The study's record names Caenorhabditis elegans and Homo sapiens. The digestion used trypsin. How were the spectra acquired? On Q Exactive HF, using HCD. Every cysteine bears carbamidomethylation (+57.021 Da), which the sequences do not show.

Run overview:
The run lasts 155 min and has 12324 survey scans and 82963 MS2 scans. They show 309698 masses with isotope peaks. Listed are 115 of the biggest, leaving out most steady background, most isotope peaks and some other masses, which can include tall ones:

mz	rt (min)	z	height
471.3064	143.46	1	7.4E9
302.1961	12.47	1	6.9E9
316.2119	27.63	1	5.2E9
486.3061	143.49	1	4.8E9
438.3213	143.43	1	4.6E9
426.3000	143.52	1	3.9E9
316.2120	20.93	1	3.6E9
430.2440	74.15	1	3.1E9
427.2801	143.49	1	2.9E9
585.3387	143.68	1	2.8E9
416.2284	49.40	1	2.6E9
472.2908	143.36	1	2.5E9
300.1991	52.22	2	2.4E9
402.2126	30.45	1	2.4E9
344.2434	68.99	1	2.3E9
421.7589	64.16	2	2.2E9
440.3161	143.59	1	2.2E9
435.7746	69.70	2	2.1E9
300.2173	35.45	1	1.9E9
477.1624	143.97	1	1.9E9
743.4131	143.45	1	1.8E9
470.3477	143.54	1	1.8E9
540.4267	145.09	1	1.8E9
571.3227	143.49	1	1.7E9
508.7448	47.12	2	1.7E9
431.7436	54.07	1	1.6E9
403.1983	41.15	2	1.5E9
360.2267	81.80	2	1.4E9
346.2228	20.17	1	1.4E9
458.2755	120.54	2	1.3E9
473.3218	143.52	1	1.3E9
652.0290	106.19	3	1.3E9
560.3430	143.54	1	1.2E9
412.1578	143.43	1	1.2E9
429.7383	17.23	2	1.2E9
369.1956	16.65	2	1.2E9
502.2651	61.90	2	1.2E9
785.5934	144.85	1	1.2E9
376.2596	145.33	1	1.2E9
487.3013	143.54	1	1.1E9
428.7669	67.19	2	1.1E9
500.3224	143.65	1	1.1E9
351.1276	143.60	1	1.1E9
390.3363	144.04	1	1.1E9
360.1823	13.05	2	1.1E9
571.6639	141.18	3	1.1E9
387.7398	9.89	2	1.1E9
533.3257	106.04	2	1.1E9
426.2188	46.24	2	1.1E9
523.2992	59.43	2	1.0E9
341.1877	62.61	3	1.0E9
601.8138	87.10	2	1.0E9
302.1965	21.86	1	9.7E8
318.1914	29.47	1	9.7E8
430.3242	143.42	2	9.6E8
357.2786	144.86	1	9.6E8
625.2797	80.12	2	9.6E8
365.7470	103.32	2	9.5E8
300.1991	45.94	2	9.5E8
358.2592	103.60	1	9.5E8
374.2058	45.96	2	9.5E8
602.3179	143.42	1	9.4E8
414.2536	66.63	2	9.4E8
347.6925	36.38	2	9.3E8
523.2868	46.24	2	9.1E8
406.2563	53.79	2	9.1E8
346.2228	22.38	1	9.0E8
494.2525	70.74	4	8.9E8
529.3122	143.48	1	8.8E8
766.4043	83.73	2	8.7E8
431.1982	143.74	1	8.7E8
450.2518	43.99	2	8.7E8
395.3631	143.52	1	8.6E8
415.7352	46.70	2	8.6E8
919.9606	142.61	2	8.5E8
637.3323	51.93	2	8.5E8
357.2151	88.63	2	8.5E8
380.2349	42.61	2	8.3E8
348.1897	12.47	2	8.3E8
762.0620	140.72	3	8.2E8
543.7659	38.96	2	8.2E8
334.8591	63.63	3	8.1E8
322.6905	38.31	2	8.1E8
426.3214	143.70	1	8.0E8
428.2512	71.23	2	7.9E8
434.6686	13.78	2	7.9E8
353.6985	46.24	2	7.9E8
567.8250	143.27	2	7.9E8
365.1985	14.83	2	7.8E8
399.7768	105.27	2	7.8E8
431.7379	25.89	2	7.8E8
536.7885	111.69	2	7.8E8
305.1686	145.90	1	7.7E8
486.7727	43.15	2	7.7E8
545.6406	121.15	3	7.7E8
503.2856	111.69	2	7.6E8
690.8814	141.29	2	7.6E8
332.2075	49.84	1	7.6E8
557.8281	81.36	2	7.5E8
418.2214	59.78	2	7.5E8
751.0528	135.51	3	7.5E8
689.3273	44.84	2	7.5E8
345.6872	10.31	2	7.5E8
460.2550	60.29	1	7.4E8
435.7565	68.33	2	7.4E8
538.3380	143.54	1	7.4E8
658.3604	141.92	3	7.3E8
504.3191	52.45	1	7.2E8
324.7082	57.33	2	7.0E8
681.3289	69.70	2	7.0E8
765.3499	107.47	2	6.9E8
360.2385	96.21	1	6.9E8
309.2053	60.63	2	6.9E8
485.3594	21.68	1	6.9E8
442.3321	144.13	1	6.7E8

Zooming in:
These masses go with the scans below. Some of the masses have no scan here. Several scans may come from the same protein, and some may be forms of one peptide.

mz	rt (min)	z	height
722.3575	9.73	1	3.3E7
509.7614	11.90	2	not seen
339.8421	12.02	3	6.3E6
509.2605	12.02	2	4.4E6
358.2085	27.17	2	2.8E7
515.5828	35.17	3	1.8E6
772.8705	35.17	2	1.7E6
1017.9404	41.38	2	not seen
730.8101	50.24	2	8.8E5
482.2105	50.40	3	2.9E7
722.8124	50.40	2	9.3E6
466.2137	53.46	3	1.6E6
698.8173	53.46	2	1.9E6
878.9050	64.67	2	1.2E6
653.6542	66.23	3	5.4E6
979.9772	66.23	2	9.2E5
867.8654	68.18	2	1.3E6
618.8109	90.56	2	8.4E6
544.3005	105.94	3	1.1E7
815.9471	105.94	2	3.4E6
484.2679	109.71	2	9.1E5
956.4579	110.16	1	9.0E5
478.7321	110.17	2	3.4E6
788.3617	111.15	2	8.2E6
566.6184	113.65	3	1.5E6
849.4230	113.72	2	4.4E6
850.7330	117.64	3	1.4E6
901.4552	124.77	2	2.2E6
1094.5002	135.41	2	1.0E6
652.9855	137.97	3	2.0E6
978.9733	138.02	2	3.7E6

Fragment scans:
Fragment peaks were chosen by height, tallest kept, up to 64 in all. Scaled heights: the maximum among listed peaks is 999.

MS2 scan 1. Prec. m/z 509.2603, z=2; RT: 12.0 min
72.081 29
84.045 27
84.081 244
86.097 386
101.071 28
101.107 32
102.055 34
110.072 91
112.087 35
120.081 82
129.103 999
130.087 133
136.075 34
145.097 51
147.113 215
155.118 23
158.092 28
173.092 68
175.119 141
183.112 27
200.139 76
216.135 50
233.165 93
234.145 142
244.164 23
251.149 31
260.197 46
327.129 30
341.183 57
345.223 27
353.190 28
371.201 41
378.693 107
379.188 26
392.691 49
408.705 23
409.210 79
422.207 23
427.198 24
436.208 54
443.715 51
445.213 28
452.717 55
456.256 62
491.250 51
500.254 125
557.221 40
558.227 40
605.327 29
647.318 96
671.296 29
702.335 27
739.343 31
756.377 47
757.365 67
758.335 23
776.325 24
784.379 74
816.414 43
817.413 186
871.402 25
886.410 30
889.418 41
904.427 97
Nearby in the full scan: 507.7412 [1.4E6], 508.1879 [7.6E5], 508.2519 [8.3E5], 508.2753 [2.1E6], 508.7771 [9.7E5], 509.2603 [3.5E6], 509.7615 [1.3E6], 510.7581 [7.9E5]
Suggested sequence: IFDRDHSK
Confidence: 0.95
Also possible: n/a
Protein: Putative phospholipase B-like 3 (Y54F10AM.8, Q9BL07)
Ion assignments:
| m/z | ion |
|---|---|
| 147.113 | y1 +K |
| 234.145 | y2 +S |
| 371.201 | y3 +H |
| 757.365 | y6 +DRD |
| 379.188 | y6^2 |
| 904.427 | y7 +F |
| 452.717 | y7^2 |
| 647.318 | b5 |
| 784.379 | b6 +H |
| 392.691 | b6^2 |
| 871.402 | b7 +S |
| 436.208 | b7^2 |
| 129.103 | y1-H2O |
| 130.087 | y1-NH3 |
| 216.135 | y2-H2O |
| 353.190 | y3-H2O |
| 739.343 | y6-H2O |
| 886.410 | y7-H2O |
| 443.715 | y7-H2O^2 |
| 427.198 | b7-H2O^2 |
| 233.165 | a2 |
| 756.377 | a6 |
| 500.254 | prec-H2O^2 |
| 84.081 | imm. K-NH3 |
| 86.097 | imm. L/I |
| 101.107 | imm. K |
| 110.072 | imm. H |
| 112.087 | imm. R-NH3 |
| 120.081 | imm. F |

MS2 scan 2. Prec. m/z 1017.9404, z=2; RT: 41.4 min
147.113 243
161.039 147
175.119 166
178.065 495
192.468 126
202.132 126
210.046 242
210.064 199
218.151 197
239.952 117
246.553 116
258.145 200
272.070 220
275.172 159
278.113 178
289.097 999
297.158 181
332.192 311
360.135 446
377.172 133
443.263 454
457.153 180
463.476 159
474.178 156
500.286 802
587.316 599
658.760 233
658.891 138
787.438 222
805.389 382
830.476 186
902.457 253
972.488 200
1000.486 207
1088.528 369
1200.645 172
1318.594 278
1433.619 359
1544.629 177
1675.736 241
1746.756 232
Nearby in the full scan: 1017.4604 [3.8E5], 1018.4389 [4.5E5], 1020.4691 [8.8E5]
Suggested sequence: CQANQDTEGEDSLSGPAQK
Confidence: 0.99
Also possible: n/a
Protein: Kinesin heavy chain (unc-116, P34540)
Ion assignments:
| m/z | ion |
|---|---|
| 147.113 | y1 +K |
| 275.172 | y2 +Q |
| 443.263 | y4 +PA |
| 500.286 | y5 +G |
| 587.316 | y6 +S |
| 787.438 | y8 +SL |
| 902.457 | y9 +D |
| 1088.528 | y11 +GE |
| 1318.594 | y13 +TE |
| 1433.619 | y14 +D |
| 1675.736 | y16 +NQ |
| 1746.756 | y17 +A |
| 289.097 | b2 +CQ |
| 360.135 | b3 +A |
| 474.178 | b4 +N |
| 258.145 | y2-NH3 |
| 272.070 | b2-NH3 |
| 457.153 | b4-NH3 |
| 297.158 | PAQ internal |

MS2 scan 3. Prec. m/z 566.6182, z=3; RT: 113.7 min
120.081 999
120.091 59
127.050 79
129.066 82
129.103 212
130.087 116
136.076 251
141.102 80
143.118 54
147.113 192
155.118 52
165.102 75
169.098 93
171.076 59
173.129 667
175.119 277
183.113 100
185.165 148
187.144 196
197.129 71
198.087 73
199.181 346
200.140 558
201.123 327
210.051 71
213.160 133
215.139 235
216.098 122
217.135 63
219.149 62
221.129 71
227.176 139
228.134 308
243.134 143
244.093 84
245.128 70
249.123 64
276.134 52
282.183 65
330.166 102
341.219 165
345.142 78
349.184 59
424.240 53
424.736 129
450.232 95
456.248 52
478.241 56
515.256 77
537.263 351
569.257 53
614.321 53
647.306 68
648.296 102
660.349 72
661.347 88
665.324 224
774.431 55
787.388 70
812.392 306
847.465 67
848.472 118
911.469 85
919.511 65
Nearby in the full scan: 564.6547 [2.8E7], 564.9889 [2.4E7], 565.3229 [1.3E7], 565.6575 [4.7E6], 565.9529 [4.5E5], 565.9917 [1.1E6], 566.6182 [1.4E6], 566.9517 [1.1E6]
Suggested sequence: SLELTNEVFQSTSSR
Confidence: 0.99
Also possible: n/a
Protein: Histone RNA hairpin-binding protein (cdl-1, Q09599)
Ion assignments:
| m/z | ion |
|---|---|
| 175.119 | y1 +R |
| 349.184 | y3 +SS |
| 450.232 | y4 +T |
| 537.263 | y5 +S |
| 665.324 | y6 +Q |
| 812.392 | y7 +F |
| 911.469 | y8 +V |
| 201.123 | b2 +SL |
| 330.166 | b3 +E |
| 787.388 | b7 |
| 245.128 | y2-NH3 |
| 647.306 | y6-H2O |
| 648.296 | y6-NH3 |
| 569.257 | y10-NH3^2 |
| 183.113 | b2-H2O |
| 173.129 | a2 |
| 187.144 | LT-CO internal |
| 197.129 | LT-H2O internal |
| 198.087 | TN-H2O internal |
| 215.139 | LT internal |
| 216.098 | TN internal |
| 243.134 | LE internal |
| 244.093 | NE internal |
| 276.134 | FQ internal |
| 345.142 | TNE internal |
| 120.081 | imm. F |

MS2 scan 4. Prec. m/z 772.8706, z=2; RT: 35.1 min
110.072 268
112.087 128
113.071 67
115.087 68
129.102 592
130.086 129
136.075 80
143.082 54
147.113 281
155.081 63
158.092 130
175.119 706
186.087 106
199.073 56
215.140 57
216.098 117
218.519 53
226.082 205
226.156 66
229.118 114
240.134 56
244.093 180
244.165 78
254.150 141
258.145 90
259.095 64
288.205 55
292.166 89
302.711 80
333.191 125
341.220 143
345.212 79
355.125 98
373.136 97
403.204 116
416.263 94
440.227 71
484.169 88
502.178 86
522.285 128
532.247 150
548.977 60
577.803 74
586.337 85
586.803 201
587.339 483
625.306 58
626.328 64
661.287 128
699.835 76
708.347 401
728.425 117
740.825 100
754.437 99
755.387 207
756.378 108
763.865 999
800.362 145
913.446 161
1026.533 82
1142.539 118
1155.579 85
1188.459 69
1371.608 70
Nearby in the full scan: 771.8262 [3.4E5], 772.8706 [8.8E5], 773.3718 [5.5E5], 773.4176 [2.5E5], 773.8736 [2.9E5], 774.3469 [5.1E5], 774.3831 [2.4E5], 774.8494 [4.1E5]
Suggested sequence: ENEELIREENNR
Confidence: 0.99
Also possible: n/a
Protein: Kinesin heavy chain (unc-116, P34540)
Ion assignments:
| m/z | ion |
|---|---|
| 175.119 | y1 +R |
| 403.204 | y3 +NN |
| 532.247 | y4 +E |
| 661.287 | y5 +E |
| 522.285 | y8^2 +LIR |
| 586.803 | y9^2 +E |
| 708.347 | y11^2 +NE |
| 244.093 | b2 +EN |
| 373.136 | b3 +E |
| 502.178 | b4 +E |
| 1142.539 | b9 |
| 158.092 | y1-NH3 |
| 800.362 | y6-NH3 |
| 913.446 | y7-NH3 |
| 1026.533 | y8-NH3 |
| 1155.579 | y9-NH3 |
| 577.803 | y9-H2O^2 |
| 699.835 | y11-NH3^2 |
| 226.082 | b2-H2O |
| 355.125 | b3-H2O |
| 484.169 | b4-H2O |
| 216.098 | a2 |
| 763.865 | prec-H2O^2 |
| 259.095 | EE internal |
| 112.087 | imm. R-NH3 |

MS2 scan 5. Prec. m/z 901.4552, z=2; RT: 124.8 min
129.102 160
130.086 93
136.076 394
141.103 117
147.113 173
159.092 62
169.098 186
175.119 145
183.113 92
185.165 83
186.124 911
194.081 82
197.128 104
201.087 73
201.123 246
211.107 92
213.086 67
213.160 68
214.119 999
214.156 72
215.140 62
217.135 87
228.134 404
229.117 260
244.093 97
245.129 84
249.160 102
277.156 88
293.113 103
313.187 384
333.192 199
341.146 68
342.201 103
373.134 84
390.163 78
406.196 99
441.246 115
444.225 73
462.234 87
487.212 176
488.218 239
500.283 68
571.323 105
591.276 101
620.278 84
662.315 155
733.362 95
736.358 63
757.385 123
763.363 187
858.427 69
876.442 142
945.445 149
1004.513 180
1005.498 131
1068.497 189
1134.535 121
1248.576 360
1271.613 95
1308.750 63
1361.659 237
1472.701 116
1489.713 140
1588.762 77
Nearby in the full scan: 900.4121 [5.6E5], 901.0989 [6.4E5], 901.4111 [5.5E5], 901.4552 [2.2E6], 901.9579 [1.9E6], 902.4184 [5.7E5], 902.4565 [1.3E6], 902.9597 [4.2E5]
Suggested sequence: NVVQINEELTAEEWK
Confidence: 0.99
Also possible: n/a
Protein: Kinesin heavy chain (unc-116, P34540)
Ion assignments:
| m/z | ion |
|---|---|
| 147.113 | y1 +K |
| 333.192 | y2 +W |
| 462.234 | y3 +E |
| 591.276 | y4 +E |
| 662.315 | y5 +A |
| 763.363 | y6 +T |
| 876.442 | y7 +L |
| 1005.498 | y8 +E |
| 1134.535 | y9 +E |
| 1248.576 | y10 +N |
| 1361.659 | y11 +I |
| 1489.713 | y12 +Q |
| 214.119 | b2 +NV |
| 313.187 | b3 +V |
| 441.246 | b4 +Q |
| 129.102 | y1-H2O |
| 130.086 | y1-NH3 |
| 444.225 | y3-H2O |
| 1472.701 | y12-NH3 |
| 736.358 | y12-H2O^2 |
| 186.124 | a2 |
| 197.128 | LT-H2O internal |
| 201.087 | AE internal |
| 215.140 | LT internal |
| 228.134 | VQ internal |
| 244.093 | NE internal |
| 373.134 | NEE internal |
| 159.092 | imm. W |

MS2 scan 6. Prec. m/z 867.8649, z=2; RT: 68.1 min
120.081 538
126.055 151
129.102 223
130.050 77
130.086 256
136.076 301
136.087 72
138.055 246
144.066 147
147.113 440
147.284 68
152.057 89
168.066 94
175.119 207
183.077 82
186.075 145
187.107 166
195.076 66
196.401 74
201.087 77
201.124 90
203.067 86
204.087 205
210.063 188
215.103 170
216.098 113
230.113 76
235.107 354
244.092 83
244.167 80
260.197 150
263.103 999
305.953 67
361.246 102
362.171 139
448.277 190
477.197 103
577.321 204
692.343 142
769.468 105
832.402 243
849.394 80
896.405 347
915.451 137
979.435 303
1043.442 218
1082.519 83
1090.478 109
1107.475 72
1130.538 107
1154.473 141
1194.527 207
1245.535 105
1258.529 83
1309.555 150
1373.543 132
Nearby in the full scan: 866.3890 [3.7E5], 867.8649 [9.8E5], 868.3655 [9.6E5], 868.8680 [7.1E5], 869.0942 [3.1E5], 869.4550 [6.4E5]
Suggested sequence: FDVDSQM(ox)GM(ox)DESTLK
Confidence: 0.99
Also possible: n/a
Protein: Histone RNA hairpin-binding protein (cdl-1, Q09599)
Ion assignments:
| m/z | ion |
|---|---|
| 147.113 | y1 +K |
| 260.197 | y2 +L |
| 361.246 | y3 +T |
| 448.277 | y4 +S |
| 577.321 | y5 +E |
| 692.343 | y6 +D |
| 896.405 | y8 +GM(ox) |
| 1043.442 | y9 +M(ox) |
| 1258.529 | y11 +SQ |
| 1373.543 | y12 +D |
| 263.103 | b2 +FD |
| 362.171 | b3 +V |
| 477.197 | b4 +D |
| 129.102 | y1-H2O |
| 130.086 | y1-NH3 |
| 832.402 | y8-CH4SO |
| 979.435 | y9-CH4SO |
| 1154.473 | y10-NH3 |
| 1194.527 | y11-CH4SO |
| 1309.555 | y12-CH4SO |
| 235.107 | a2 |
| 187.107 | DV-CO internal |
| 203.067 | DS internal |
| 215.103 | DV internal |
| 216.098 | SQ internal |
| 120.081 | imm. F |

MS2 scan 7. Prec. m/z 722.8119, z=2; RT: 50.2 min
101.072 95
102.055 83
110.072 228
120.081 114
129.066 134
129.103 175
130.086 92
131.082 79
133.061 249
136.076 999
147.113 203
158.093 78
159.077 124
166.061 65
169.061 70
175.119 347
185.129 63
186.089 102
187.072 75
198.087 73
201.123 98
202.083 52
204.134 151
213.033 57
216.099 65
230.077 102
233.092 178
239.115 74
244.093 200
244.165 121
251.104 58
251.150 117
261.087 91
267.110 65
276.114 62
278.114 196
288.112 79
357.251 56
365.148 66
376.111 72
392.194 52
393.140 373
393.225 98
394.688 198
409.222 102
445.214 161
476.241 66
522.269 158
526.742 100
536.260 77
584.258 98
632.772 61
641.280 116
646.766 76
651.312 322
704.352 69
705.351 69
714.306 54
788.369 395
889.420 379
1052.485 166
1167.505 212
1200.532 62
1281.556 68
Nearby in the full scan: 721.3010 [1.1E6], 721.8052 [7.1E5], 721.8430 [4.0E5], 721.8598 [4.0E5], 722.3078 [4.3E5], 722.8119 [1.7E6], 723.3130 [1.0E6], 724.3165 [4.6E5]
Suggested sequence: YNDYTHEEFAR
Confidence: 0.99
Also possible: n/a
Protein: Putative phospholipase B-like 3 (Y54F10AM.8, Q9BL07)
Ion assignments:
| m/z | ion |
|---|---|
| 175.119 | y1 +R |
| 393.225 | y3 +FA |
| 522.269 | y4 +E |
| 651.312 | y5 +E |
| 788.369 | y6 +H |
| 394.688 | y6^2 |
| 889.420 | y7 +T |
| 445.214 | y7^2 |
| 1052.485 | y8 +Y |
| 526.742 | y8^2 |
| 1167.505 | y9 +D |
| 584.258 | y9^2 |
| 1281.556 | y10 +N |
| 641.280 | y10^2 |
| 278.114 | b2 +YN |
| 393.140 | b3 +D |
| 158.093 | y1-NH3 |
| 632.772 | y10-NH3^2 |
| 261.087 | b2-NH3 |
| 376.111 | b3-NH3 |
| 365.148 | a3 |
| 714.306 | prec-NH3^2 |
| 202.083 | ND-CO internal |
| 230.077 | ND internal |
| 239.115 | TH internal |
| 267.110 | HE internal |
| 102.055 | imm. E |
| 110.072 | imm. H |
| 120.081 | imm. F |
| 136.076 | imm. Y |

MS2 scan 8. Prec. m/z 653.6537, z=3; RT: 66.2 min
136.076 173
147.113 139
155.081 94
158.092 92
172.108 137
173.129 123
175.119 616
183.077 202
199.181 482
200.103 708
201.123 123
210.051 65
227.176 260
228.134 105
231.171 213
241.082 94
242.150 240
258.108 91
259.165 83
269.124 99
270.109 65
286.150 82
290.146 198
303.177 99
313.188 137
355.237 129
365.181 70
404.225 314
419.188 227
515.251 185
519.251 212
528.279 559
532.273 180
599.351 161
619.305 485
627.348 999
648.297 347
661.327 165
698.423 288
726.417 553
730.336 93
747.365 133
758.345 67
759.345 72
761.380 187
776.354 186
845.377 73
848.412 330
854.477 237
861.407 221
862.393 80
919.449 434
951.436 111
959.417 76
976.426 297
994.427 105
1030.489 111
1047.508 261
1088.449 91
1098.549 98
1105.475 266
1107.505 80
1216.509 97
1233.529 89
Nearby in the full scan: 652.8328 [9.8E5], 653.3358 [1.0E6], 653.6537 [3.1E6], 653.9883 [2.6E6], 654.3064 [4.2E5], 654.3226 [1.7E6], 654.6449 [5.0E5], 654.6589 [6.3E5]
Suggested sequence: RELEVVQEDNQSLEDR
Confidence: 0.99
Also possible: n/a
Protein: Kinesin heavy chain (unc-116, P34540)
Ion assignments:
| m/z | ion |
|---|---|
| 175.119 | y1 +R |
| 290.146 | y2 +D |
| 419.188 | y3 +E |
| 532.273 | y4 +L |
| 619.305 | y5 +S |
| 747.365 | y6 +Q |
| 861.407 | y7 +N |
| 976.426 | y8 +D |
| 1105.475 | y9 +E |
| 1233.529 | y10 +Q |
| 286.150 | b2 +RE |
| 528.279 | b4 +LE |
| 627.348 | b5 +V |
| 726.417 | b6 +V |
| 854.477 | b7 +Q |
| 1098.549 | b9 +ED |
| 158.092 | y1-NH3 |
| 515.251 | y4-NH3 |
| 730.336 | y6-NH3 |
| 365.181 | y6-H2O^2 |
| 959.417 | y8-NH3 |
| 1088.449 | y9-NH3 |
| 1216.509 | y10-NH3 |
| 269.124 | b2-NH3 |
| 599.351 | a5 |
| 698.423 | a6 |
| 173.129 | SL-CO internal |
| 201.123 | SL internal |
| 228.134 | VQ internal |
| 258.108 | QE internal |

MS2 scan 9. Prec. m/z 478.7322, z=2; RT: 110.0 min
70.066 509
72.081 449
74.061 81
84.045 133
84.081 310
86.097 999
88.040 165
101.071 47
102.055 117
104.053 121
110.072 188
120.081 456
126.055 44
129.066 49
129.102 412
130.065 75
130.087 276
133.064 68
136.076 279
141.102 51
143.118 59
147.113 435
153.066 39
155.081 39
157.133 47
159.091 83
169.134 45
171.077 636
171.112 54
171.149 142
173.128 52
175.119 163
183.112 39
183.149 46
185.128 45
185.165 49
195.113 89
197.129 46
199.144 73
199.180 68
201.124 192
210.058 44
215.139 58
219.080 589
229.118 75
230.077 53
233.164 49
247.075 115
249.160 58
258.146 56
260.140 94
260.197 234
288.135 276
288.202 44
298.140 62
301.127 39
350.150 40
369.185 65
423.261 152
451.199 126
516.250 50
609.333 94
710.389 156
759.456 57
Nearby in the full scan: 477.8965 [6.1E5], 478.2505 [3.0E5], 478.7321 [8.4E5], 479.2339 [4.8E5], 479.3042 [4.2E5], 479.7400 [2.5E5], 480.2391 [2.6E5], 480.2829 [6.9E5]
Suggested sequence: DMTWYLK
Confidence: 0.95
Also possible: n/a
Protein: Putative phospholipase B-like 3 (Y54F10AM.8, Q9BL07)
Ion assignments:
| m/z | ion |
|---|---|
| 147.113 | y1 +K |
| 260.197 | y2 +L |
| 423.261 | y3 +Y |
| 710.389 | y5 +TW |
| 247.075 | b2 +DM |
| 129.102 | y1-H2O |
| 130.087 | y1-NH3 |
| 88.040 | a1 |
| 219.080 | a2 |
| 451.199 | TWY internal |
| 74.061 | imm. T |
| 84.081 | imm. K-NH3 |
| 86.097 | imm. L/I |
| 104.053 | imm. M |
| 136.076 | imm. Y |
| 159.091 | imm. W |

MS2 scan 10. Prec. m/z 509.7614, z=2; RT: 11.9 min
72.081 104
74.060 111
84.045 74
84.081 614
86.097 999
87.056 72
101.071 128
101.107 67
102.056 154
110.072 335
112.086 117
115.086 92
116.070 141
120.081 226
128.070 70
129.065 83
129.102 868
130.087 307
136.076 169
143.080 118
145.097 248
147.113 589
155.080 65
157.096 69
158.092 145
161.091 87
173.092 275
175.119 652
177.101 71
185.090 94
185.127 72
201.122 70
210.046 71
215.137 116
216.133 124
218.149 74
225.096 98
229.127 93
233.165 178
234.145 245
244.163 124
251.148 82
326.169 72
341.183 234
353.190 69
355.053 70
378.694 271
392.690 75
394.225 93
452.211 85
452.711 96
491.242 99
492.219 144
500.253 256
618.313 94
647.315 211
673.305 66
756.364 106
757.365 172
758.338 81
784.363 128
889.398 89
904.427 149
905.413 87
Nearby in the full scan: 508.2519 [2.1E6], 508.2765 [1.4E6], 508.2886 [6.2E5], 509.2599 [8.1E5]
Suggested sequence: IFDRDHSK picked at isotope +1
Confidence: 0.99
Also possible: n/a
Protein: Putative phospholipase B-like 3 (Y54F10AM.8, Q9BL07)
Ion assignments:
| m/z | ion |
|---|---|
| 147.113 | y1 +K |
| 234.145 | y2 +S |
| 757.365 | y6 |
| 904.427 | y7 +F |
| 647.315 | b5 |
| 392.690 | b6^2 +H |
| 129.102 | y1-H2O |
| 130.087 | y1-NH3 |
| 216.133 | y2-H2O |
| 353.190 | y3-H2O |
| 233.165 | a2 |
| 500.253 | prec-H2O^2 |
| 84.081 | imm. K-NH3 |
| 86.097 | imm. L/I |
| 101.107 | imm. K |
| 110.072 | imm. H |
| 112.086 | imm. R-NH3 |
| 120.081 | imm. F |

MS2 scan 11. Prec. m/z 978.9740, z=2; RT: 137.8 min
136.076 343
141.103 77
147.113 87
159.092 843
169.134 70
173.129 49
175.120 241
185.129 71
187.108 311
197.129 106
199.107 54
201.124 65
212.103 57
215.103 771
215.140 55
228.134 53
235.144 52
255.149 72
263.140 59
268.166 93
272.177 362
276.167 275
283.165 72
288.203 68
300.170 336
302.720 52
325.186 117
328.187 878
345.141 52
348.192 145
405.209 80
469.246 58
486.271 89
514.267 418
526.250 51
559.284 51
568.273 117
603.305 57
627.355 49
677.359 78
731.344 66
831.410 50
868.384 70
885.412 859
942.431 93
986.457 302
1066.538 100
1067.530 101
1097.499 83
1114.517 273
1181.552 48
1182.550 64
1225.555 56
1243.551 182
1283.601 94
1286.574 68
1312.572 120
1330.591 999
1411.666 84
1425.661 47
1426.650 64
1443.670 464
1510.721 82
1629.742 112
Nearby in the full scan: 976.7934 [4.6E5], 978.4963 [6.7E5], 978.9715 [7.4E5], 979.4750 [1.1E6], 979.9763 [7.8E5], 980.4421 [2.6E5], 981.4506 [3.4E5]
Suggested sequence: DVLWISEQTPGYYETR
Confidence: 0.99
Also possible: n/a
Protein: Putative phospholipase B-like 3 (Y54F10AM.8, Q9BL07)
Ion assignments:
| m/z | ion |
|---|---|
| 175.120 | y1 +R |
| 276.167 | y2 +T |
| 405.209 | y3 +E |
| 568.273 | y4 +Y |
| 731.344 | y5 +Y |
| 885.412 | y7 +PG |
| 986.457 | y8 +T |
| 1114.517 | y9 +Q |
| 1243.551 | y10 +E |
| 1330.591 | y11 +S |
| 1443.670 | y12 +I |
| 1629.742 | y13 +W |
| 215.103 | b2 +DV |
| 328.187 | b3 +L |
| 514.267 | b4 +W |
| 627.355 | b5 +I |
| 868.384 | y7-NH3 |
| 1097.499 | y9-NH3 |
| 1225.555 | y10-H2O |
| 1312.572 | y11-H2O |
| 1425.661 | y12-H2O |
| 1426.650 | y12-NH3 |
| 187.108 | a2 |
| 486.271 | a4 |
| 173.129 | IS-CO internal |
| 199.107 | TP internal |
| 201.124 | IS internal |
| 272.177 | LW-CO internal |
| 300.170 | LW internal |
| 345.141 | SEQ internal |
| 136.076 | imm. Y |
| 159.092 | imm. W |

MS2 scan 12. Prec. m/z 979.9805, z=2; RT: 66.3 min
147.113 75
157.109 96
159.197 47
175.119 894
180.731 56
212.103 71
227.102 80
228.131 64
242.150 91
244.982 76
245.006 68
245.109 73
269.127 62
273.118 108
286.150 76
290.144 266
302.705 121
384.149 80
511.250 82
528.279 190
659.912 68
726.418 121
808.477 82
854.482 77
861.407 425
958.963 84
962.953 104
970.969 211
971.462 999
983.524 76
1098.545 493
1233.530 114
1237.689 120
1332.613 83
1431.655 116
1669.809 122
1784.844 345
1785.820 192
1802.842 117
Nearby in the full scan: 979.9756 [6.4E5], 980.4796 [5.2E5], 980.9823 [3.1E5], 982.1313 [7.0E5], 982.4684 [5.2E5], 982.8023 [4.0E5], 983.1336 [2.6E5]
Same neutral mass as scan 8, in a different charge state and at about the same time. The peaks in common include that scan's b4, b6, b7, b9, y1, y2, y7 and y10.
Suggested sequence: RELEVVQEDNQSLEDR
Confidence: 0.99
Also possible: n/a
Protein: Kinesin heavy chain (unc-116, P34540)
Ion assignments:
| m/z | ion |
|---|---|
| 175.119 | y1 +R |
| 290.144 | y2 +D |
| 861.407 | y7 |
| 1233.530 | y10 +QED |
| 1332.613 | y11 +V |
| 1431.655 | y12 +V |
| 1802.842 | y15 +ELE |
| 286.150 | b2 +RE |
| 528.279 | b4 +LE |
| 726.418 | b6 +VV |
| 854.482 | b7 +Q |
| 983.524 | b8 +E |
| 1098.545 | b9 +D |
| 1669.809 | b14 |
| 1784.844 | b15 +D |
| 157.109 | y1-H2O |
| 273.118 | y2-NH3 |
| 1785.820 | y15-NH3 |
| 269.127 | b2-NH3 |
| 511.250 | b4-NH3 |
| 970.969 | prec-H2O^2 |
| 971.462 | prec-NH3^2 |

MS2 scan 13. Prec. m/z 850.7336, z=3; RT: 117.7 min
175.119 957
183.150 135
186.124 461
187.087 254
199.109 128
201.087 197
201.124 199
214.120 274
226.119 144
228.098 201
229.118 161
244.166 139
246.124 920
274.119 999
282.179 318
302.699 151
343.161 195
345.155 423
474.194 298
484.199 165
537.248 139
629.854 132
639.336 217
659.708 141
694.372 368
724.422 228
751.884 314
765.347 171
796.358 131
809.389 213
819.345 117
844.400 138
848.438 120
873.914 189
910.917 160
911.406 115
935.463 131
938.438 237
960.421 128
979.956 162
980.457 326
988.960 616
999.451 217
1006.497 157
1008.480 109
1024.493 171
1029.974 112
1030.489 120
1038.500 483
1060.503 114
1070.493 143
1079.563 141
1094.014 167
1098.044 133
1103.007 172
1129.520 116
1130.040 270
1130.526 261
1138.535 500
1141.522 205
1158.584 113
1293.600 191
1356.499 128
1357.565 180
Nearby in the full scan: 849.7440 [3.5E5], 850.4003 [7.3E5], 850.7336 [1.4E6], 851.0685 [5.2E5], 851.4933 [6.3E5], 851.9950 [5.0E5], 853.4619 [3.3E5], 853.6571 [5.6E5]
Suggested sequence: SWAEVTEEDDELASRLEEERR picked at isotope +1
Confidence: 0.99
Also possible: n/a
Protein: Histone RNA hairpin-binding protein (cdl-1, Q09599)
Ion assignments:
| m/z | ion |
|---|---|
| 175.119 | y1 +R |
| 629.854 | y10^2 |
| 694.372 | y11^2 +E |
| 751.884 | y12^2 +D |
| 809.389 | y13^2 +D |
| 873.914 | y14^2 +E |
| 938.438 | y15^2 +E |
| 988.960 | y16^2 +T |
| 1038.500 | y17^2 +V |
| 1103.007 | y18^2 +E |
| 1138.535 | y19^2 +A |
| 274.119 | b2 +SW |
| 345.155 | b3 +A |
| 474.194 | b4 +E |
| 979.956 | y16-H2O^2 |
| 980.457 | y16-NH3^2 |
| 1029.974 | y17-NH3^2 |
| 1094.014 | y18-H2O^2 |
| 1129.520 | y19-H2O^2 |
| 1130.040 | y19-NH3^2 |
| 246.124 | a2 |
| 844.400 | prec-H2O^3 |
| 201.087 | AE internal |
| 201.124 | VT internal |
| 229.118 | EV internal |

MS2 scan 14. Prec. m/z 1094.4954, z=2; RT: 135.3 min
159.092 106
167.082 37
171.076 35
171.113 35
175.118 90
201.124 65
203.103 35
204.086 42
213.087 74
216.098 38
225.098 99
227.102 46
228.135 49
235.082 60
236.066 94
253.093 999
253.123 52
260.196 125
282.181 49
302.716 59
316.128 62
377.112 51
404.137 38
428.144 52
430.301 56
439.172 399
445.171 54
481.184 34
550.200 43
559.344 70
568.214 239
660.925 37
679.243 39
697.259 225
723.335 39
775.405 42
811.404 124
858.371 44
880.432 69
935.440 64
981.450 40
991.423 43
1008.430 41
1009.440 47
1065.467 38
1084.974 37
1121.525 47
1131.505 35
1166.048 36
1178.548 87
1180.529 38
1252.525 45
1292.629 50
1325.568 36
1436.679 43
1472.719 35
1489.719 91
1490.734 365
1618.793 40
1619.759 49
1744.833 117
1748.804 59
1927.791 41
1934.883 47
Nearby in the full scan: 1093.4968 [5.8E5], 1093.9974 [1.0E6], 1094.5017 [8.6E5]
Suggested sequence: DHWEEPTLGWCTDEAVLK picked at isotope +2
Confidence: 0.90
Also possible: n/a
Protein: Histone RNA hairpin-binding protein (cdl-1, Q09599)
Ion assignments:
| m/z | ion |
|---|---|
| 260.196 | y2 +LK |
| 430.301 | y4 +AV |
| 559.344 | y5 +E |
| 775.405 | y7 +TD |
| 935.440 | y8 +C |
| 1121.525 | y9 +W |
| 1178.548 | y10 +G |
| 1489.719 | y13 +PTL |
| 1618.793 | y14 +E |
| 253.093 | b2 +DH |
| 439.172 | b3 +W |
| 568.214 | b4 +E |
| 697.259 | b5 +E |
| 1008.430 | b8 +PTL |
| 1065.467 | b9 +G |
| 1472.719 | y13-NH3 |
| 235.082 | b2-H2O |
| 550.200 | b4-H2O |
| 679.243 | b5-H2O |
| 225.098 | a2 |
| 1084.974 | prec-NH3^2 |
| 171.113 | LG internal |
| 227.102 | EP internal |
| 316.128 | WE internal |
| 377.112 | CTD internal |
| 404.137 | GWC internal |
| 445.171 | WEE internal |
| 159.092 | imm. W |
| 1009.440 | b8 isotope |
| 1490.734 | y13 isotope |

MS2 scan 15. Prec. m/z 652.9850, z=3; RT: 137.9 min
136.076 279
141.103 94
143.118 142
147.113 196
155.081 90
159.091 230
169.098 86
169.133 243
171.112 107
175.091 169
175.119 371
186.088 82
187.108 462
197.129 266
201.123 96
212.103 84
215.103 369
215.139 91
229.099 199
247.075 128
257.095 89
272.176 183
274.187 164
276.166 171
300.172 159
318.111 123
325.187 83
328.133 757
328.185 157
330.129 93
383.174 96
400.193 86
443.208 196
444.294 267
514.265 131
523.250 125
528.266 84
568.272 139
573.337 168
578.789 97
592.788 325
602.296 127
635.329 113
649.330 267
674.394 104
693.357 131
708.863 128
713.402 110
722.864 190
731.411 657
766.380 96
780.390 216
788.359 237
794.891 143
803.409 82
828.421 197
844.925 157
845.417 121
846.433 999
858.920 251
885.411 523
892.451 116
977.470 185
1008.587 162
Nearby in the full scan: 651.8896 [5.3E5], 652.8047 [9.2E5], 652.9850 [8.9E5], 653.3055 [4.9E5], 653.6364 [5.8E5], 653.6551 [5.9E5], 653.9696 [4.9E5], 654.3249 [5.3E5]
The same neutral mass as scan 11, at another charge and at about the same time. Recurring here: that scan's b2, b3, b4, y1, y2, y4 and y7.
Suggested sequence: DVLWISEQTPGYYETR
Confidence: 0.99
Also possible: n/a
Protein: Putative phospholipase B-like 3 (Y54F10AM.8, Q9BL07)
Ion assignments:
| m/z | ion |
|---|---|
| 175.119 | y1 +R |
| 276.166 | y2 +T |
| 568.272 | y4 +YE |
| 788.359 | y6 +GY |
| 885.411 | y7 +P |
| 443.208 | y7^2 |
| 215.103 | b2 +DV |
| 328.185 | b3 +L |
| 514.265 | b4 +W |
| 187.108 | a2 |
| 136.076 | imm. Y |
| 159.091 | imm. W |

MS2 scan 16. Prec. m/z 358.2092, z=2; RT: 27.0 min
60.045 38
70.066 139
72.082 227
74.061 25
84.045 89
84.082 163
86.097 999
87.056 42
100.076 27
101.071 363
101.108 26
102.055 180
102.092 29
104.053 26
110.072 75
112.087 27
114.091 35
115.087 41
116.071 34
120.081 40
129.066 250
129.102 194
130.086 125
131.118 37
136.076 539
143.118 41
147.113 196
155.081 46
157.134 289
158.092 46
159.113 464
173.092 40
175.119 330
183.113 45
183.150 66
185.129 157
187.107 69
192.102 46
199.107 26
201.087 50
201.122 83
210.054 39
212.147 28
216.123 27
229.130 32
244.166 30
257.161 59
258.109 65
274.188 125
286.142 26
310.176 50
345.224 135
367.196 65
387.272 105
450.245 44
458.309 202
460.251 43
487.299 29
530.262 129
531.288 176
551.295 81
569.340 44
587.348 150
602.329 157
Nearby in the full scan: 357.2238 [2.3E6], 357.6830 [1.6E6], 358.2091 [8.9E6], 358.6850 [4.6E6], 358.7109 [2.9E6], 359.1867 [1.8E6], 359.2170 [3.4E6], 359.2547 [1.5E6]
Suggested sequence: LAADVAR
Confidence: 0.90
Also possible: n/a
Protein: Kinesin heavy chain (unc-116, P34540)
Ion assignments:
| m/z | ion |
|---|---|
| 175.119 | y1 +R |
| 345.224 | y3 +VA |
| 460.251 | y4 +D |
| 531.288 | y5 +A |
| 602.329 | y6 +A |
| 185.129 | b2 +LA |
| 158.092 | y1-NH3 |
| 229.130 | y2-NH3 |
| 157.134 | a2 |
| 286.142 | ADV internal |
| 72.082 | imm. V |
| 86.097 | imm. L/I |
| 112.087 | imm. R-NH3 |
Apparently also in the isolation window: GAEAIVR (2+, m/z 358.21): b2 129.066, b3 258.109, y2 274.188, y3 387.272, y4 458.309, y5 587.348

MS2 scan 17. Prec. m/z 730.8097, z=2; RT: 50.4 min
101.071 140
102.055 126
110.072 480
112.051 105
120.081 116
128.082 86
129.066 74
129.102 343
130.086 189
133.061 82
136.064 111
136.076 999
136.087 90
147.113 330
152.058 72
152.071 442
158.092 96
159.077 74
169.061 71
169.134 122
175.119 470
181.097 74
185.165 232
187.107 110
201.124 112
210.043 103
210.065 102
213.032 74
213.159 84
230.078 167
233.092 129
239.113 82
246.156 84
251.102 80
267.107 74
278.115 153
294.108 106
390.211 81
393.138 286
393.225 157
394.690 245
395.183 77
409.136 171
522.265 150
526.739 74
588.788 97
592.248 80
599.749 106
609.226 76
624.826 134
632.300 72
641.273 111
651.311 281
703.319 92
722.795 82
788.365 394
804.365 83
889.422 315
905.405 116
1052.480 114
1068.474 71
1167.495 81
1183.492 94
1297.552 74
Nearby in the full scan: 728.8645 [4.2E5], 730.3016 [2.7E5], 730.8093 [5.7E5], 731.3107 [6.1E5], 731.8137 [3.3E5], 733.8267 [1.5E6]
Suggested sequence: no reliable match

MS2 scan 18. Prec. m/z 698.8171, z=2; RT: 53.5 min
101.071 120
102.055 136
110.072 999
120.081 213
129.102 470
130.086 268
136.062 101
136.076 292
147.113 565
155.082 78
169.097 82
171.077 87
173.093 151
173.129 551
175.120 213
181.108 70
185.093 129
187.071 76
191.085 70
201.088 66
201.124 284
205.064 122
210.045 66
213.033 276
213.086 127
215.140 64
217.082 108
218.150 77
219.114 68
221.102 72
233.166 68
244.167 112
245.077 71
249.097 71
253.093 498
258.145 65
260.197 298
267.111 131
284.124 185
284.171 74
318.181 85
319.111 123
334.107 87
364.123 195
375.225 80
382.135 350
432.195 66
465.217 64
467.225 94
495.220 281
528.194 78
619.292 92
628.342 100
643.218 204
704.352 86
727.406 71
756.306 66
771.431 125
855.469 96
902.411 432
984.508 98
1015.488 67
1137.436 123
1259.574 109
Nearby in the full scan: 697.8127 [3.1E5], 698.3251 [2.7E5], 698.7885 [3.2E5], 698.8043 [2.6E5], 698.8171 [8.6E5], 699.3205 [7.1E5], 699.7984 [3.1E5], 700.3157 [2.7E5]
Suggested sequence: HDELPADEDDLK
Confidence: 0.99
Also possible: n/a
Protein: RRM domain-containing protein (rbm-25, H2L2D0)
Ion assignments:
| m/z | ion |
|---|---|
| 147.113 | y1 +K |
| 260.197 | y2 +L |
| 375.225 | y3 +D |
| 619.292 | y5 +ED |
| 902.411 | y8 +PAD |
| 1015.488 | y9 +L |
| 1259.574 | y11 +DE |
| 253.093 | b2 +HD |
| 382.135 | b3 +E |
| 495.220 | b4 +L |
| 1137.436 | b10 |
| 129.102 | y1-H2O |
| 130.086 | y1-NH3 |
| 364.123 | b3-H2O |
| 467.225 | a4 |
| 169.097 | PA internal |
| 187.071 | AD internal |
| 217.082 | DE-CO internal |
| 245.077 | DE internal |
| 284.124 | PAD internal |
| 528.194 | PADED internal |
| 643.218 | PADEDD internal |
| 102.055 | imm. E |
| 110.072 | imm. H |

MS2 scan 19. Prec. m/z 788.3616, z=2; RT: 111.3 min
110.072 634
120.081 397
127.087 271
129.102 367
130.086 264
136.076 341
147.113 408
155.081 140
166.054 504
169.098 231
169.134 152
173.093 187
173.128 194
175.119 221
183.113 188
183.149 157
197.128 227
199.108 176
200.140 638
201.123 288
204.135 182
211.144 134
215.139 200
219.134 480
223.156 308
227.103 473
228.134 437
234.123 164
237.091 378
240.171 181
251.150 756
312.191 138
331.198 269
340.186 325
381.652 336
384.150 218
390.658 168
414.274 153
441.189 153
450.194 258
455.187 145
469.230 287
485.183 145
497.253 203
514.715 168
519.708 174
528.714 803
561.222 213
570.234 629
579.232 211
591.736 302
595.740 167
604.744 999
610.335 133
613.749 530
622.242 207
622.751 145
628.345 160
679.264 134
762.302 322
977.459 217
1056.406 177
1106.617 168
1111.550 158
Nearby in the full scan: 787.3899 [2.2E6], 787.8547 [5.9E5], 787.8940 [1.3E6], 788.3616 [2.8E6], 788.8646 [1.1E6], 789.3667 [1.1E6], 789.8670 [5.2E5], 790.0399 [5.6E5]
Suggested sequence: no peptide assigned

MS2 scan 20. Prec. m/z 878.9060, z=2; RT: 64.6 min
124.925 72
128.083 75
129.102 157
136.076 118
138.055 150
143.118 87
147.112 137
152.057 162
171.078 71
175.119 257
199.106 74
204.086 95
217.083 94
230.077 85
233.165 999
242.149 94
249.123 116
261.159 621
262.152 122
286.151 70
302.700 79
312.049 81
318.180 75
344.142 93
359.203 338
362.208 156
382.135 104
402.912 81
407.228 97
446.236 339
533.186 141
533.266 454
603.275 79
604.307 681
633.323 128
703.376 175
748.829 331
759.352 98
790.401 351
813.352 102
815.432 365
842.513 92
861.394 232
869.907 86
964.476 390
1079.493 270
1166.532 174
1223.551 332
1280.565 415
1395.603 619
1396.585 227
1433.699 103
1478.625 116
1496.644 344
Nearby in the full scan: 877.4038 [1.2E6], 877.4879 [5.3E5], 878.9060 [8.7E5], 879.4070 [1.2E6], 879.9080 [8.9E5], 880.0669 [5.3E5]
Suggested sequence: LFTN(deam)GGSDSSSVASSPSR
Confidence: 0.90
Also possible: n/a
Protein: Histone RNA hairpin-binding protein (cdl-1, Q09599)
Ion assignments:
| m/z | ion |
|---|---|
| 175.119 | y1 +R |
| 262.152 | y2 +S |
| 359.203 | y3 +P |
| 446.236 | y4 +S |
| 533.266 | y5 +S |
| 604.307 | y6 +A |
| 703.376 | y7 +V |
| 790.401 | y8 +S |
| 964.476 | y10 +SS |
| 1079.493 | y11 +D |
| 1166.532 | y12 +S |
| 1223.551 | y13 +G |
| 1280.565 | y14 +G |
| 1395.603 | y15 +N(deam) |
| 1496.644 | y16 +T |
| 748.829 | y16^2 |
| 261.159 | b2 +LF |
| 362.208 | b3 +T |
| 603.275 | y13-H2O^2 |
| 813.352 | y17-H2O^2 |
| 1478.625 | b16-NH3 |
| 233.165 | a2 |
| 869.907 | prec-H2O^2 |
| 217.083 | TN(deam) internal |
| 230.077 | N(deam)GG internal |
| 249.123 | FT internal |

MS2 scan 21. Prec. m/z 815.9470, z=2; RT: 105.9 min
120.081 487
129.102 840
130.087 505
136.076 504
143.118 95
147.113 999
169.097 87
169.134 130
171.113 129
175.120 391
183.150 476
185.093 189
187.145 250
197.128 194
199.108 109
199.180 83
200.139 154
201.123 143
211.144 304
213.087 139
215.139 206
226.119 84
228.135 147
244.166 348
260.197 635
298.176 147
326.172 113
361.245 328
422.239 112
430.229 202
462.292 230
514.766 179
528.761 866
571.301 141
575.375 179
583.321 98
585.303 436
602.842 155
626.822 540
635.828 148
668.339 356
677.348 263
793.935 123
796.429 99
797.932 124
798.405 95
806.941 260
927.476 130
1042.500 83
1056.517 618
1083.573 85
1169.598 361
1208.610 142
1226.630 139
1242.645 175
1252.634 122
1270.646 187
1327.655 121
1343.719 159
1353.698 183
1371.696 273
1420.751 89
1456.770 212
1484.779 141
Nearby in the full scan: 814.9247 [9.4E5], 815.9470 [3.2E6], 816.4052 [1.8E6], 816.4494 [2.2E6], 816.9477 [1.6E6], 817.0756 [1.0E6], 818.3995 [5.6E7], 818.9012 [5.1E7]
Suggested sequence: PLTDRVNMELTTLK
Confidence: 0.99
Also possible: n/a
Protein: Kinesin heavy chain (unc-116, P34540)
Ion assignments:
| m/z | ion |
|---|---|
| 147.113 | y1 +K |
| 260.197 | y2 +L |
| 361.245 | y3 +T |
| 462.292 | y4 +T |
| 575.375 | y5 +L |
| 602.842 | y10^2 |
| 1420.751 | y12 +TD |
| 211.144 | b2 +PL |
| 583.321 | b5 +TDR |
| 796.429 | b7 +VN |
| 927.476 | b8 +M |
| 1056.517 | b9 +E |
| 528.761 | b9^2 |
| 1169.598 | b10 +L |
| 585.303 | b10^2 |
| 1270.646 | b11 +T |
| 635.828 | b11^2 |
| 1371.696 | b12 +T |
| 1484.779 | b13 +L |
| 129.102 | y1-H2O |
| 130.087 | y1-NH3 |
| 1252.634 | b11-H2O |
| 626.822 | b11-H2O^2 |
| 677.348 | b12-H2O^2 |
| 183.150 | a2 |
| 1242.645 | a11 |
| 806.941 | prec-H2O^2 |
| 187.145 | LT-CO internal |
| 197.128 | LT-H2O internal |
| 215.139 | LT internal |

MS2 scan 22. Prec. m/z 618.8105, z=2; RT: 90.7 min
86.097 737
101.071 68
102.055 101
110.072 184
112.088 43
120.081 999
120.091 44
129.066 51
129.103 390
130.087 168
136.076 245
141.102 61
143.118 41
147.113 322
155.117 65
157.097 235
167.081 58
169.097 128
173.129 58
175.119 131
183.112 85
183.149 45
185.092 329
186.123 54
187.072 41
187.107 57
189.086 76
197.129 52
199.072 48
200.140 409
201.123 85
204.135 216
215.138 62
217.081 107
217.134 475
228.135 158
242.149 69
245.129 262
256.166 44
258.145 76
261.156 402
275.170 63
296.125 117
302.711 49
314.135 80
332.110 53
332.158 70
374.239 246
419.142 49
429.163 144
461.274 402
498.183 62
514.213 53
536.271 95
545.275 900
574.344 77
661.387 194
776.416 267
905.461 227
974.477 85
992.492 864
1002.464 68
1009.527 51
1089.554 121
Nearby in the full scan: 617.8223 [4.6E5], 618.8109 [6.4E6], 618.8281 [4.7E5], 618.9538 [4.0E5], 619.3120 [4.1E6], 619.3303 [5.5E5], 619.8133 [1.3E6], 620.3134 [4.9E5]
Suggested sequence: FPSEDSISLGGK
Confidence: 0.99
Also possible: n/a
Protein: Kinesin heavy chain (unc-116, P34540)
Ion assignments:
| m/z | ion |
|---|---|
| 147.113 | y1 +K |
| 204.135 | y2 +G |
| 261.156 | y3 +G |
| 374.239 | y4 +L |
| 461.274 | y5 +S |
| 661.387 | y7 +SI |
| 776.416 | y8 +D |
| 905.461 | y9 +E |
| 992.492 | y10 +S |
| 1089.554 | y11 +P |
| 545.275 | y11^2 |
| 245.129 | b2 +FP |
| 332.158 | b3 +S |
| 129.103 | y1-H2O |
| 130.087 | y1-NH3 |
| 186.123 | y2-H2O |
| 187.107 | y2-NH3 |
| 974.477 | y10-H2O |
| 536.271 | y11-H2O^2 |
| 217.134 | a2 |
| 157.097 | PS-CO internal |
| 167.081 | PS-H2O internal |
| 173.129 | SI-CO internal |
| 183.112 | SI-H2O internal |
| 185.092 | PS internal |
| 189.086 | SE-CO internal |
| 199.072 | SE-H2O internal |
| 201.123 | SI internal |
| 217.081 | SE internal |
| 228.135 | LGG internal |
| 258.145 | SLG internal |
| 296.125 | PSE-H2O internal |
| 314.135 | PSE internal |
| 332.110 | SED internal |
| 419.142 | SEDS internal |
| 429.163 | PSED internal |
| 86.097 | imm. L/I |
| 102.055 | imm. E |
| 120.081 | imm. F |

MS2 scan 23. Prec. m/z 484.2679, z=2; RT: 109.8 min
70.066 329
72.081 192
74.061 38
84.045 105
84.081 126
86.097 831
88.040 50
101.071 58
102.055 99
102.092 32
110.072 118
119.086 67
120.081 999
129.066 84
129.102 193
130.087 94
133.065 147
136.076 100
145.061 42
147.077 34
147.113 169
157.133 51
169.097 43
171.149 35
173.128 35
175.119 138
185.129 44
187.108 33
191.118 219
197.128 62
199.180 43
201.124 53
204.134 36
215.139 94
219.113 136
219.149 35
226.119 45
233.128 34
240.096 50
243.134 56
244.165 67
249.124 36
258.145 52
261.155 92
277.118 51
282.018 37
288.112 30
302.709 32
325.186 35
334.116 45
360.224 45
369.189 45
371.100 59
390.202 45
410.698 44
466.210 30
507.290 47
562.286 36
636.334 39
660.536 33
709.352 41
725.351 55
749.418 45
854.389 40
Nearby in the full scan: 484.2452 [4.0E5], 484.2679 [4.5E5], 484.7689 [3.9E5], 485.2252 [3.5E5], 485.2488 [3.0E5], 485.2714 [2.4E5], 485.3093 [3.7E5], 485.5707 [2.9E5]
Suggested sequence: FALEFVNK
Confidence: 0.99
Also possible: n/a
Protein: DDB1- and CUL4-associated factor homolog 1 (dcaf-1, Q21106)
Ion assignments:
| m/z | ion |
|---|---|
| 147.113 | y1 +K |
| 261.155 | y2 +N |
| 360.224 | y3 +V |
| 507.290 | y4 +F |
| 636.334 | y5 +E |
| 749.418 | y6 +L |
| 219.113 | b2 +FA |
| 129.102 | y1-H2O |
| 130.087 | y1-NH3 |
| 191.118 | a2 |
| 157.133 | AL-CO internal |
| 185.129 | AL internal |
| 215.139 | LE-CO internal |
| 243.134 | LE internal |
| 249.124 | EF-CO internal |
| 277.118 | EF internal |
| 390.202 | LEF internal |
| 72.081 | imm. V |
| 84.045 | imm. E-H2O |
| 84.081 | imm. K-NH3 |
| 86.097 | imm. L/I |
| 102.055 | imm. E |
| 120.081 | imm. F |

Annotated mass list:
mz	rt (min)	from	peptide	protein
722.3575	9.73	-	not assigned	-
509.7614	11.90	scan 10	IFDRDHSK picked at isotope +1	Y54F10AM.8
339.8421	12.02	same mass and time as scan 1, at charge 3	IFDRDHSK	Y54F10AM.8
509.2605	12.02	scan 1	IFDRDHSK	Y54F10AM.8
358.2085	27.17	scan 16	LAADVAR	unc-116
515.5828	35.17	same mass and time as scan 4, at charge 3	ENEELIREENNR	unc-116
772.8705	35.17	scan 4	ENEELIREENNR	unc-116
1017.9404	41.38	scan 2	CQANQDTEGEDSLSGPAQK	unc-116
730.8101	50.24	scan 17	not assigned	-
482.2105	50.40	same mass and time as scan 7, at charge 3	YNDYTHEEFAR	Y54F10AM.8
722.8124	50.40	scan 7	YNDYTHEEFAR	Y54F10AM.8
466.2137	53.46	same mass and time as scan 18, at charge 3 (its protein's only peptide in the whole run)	HDELPADEDDLK	rbm-25 (rests on one peptide)
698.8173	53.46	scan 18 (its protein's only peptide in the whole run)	HDELPADEDDLK	rbm-25 (rests on one peptide)
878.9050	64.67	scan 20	LFTN(deam)GGSDSSSVASSPSR	cdl-1
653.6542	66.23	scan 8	RELEVVQEDNQSLEDR	unc-116
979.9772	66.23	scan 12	RELEVVQEDNQSLEDR	unc-116
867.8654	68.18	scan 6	FDVDSQM(ox)GM(ox)DESTLK	cdl-1
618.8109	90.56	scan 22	FPSEDSISLGGK	unc-116
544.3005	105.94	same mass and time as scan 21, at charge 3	PLTDRVNMELTTLK	unc-116
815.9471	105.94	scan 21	PLTDRVNMELTTLK	unc-116
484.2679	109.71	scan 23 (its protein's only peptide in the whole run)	FALEFVNK	dcaf-1 (rests on one peptide)
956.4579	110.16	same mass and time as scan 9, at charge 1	DMTWYLK	Y54F10AM.8
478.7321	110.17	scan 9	DMTWYLK	Y54F10AM.8
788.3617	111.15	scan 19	not assigned	-
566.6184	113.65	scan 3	SLELTNEVFQSTSSR	cdl-1
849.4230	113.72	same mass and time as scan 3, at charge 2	SLELTNEVFQSTSSR	cdl-1
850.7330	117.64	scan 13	SWAEVTEEDDELASRLEEERR picked at isotope +1	cdl-1
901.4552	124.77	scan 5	NVVQINEELTAEEWK	unc-116
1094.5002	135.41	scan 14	DHWEEPTLGWCTDEAVLK picked at isotope +2	cdl-1
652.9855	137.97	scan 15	DVLWISEQTPGYYETR	Y54F10AM.8
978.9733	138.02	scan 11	DVLWISEQTPGYYETR	Y54F10AM.8

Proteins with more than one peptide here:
- Scans 1, 7, 9, 10, 11 and 15: 4 peptides of Putative phospholipase B-like 3 (Y54F10AM.8, Q9BL07). These scans cover residues 377-399, 441-448 and 461-471 of its 581 residues.
- Scans 2, 4, 5, 8, 12, 16, 21 and 22: 7 peptides of Kinesin heavy chain (unc-116, P34540). These scans cover residues 36-47, 331-345, 475-486, 524-539, 622-628, 653-666 and 680-698 of its 815 residues.
- Scans 3, 6, 13, 14 and 20: 5 peptides of Histone RNA hairpin-binding protein (cdl-1, Q09599). These scans cover residues 46-66, 92-106, 177-194, 196-213 and 334-348 of its 367 residues.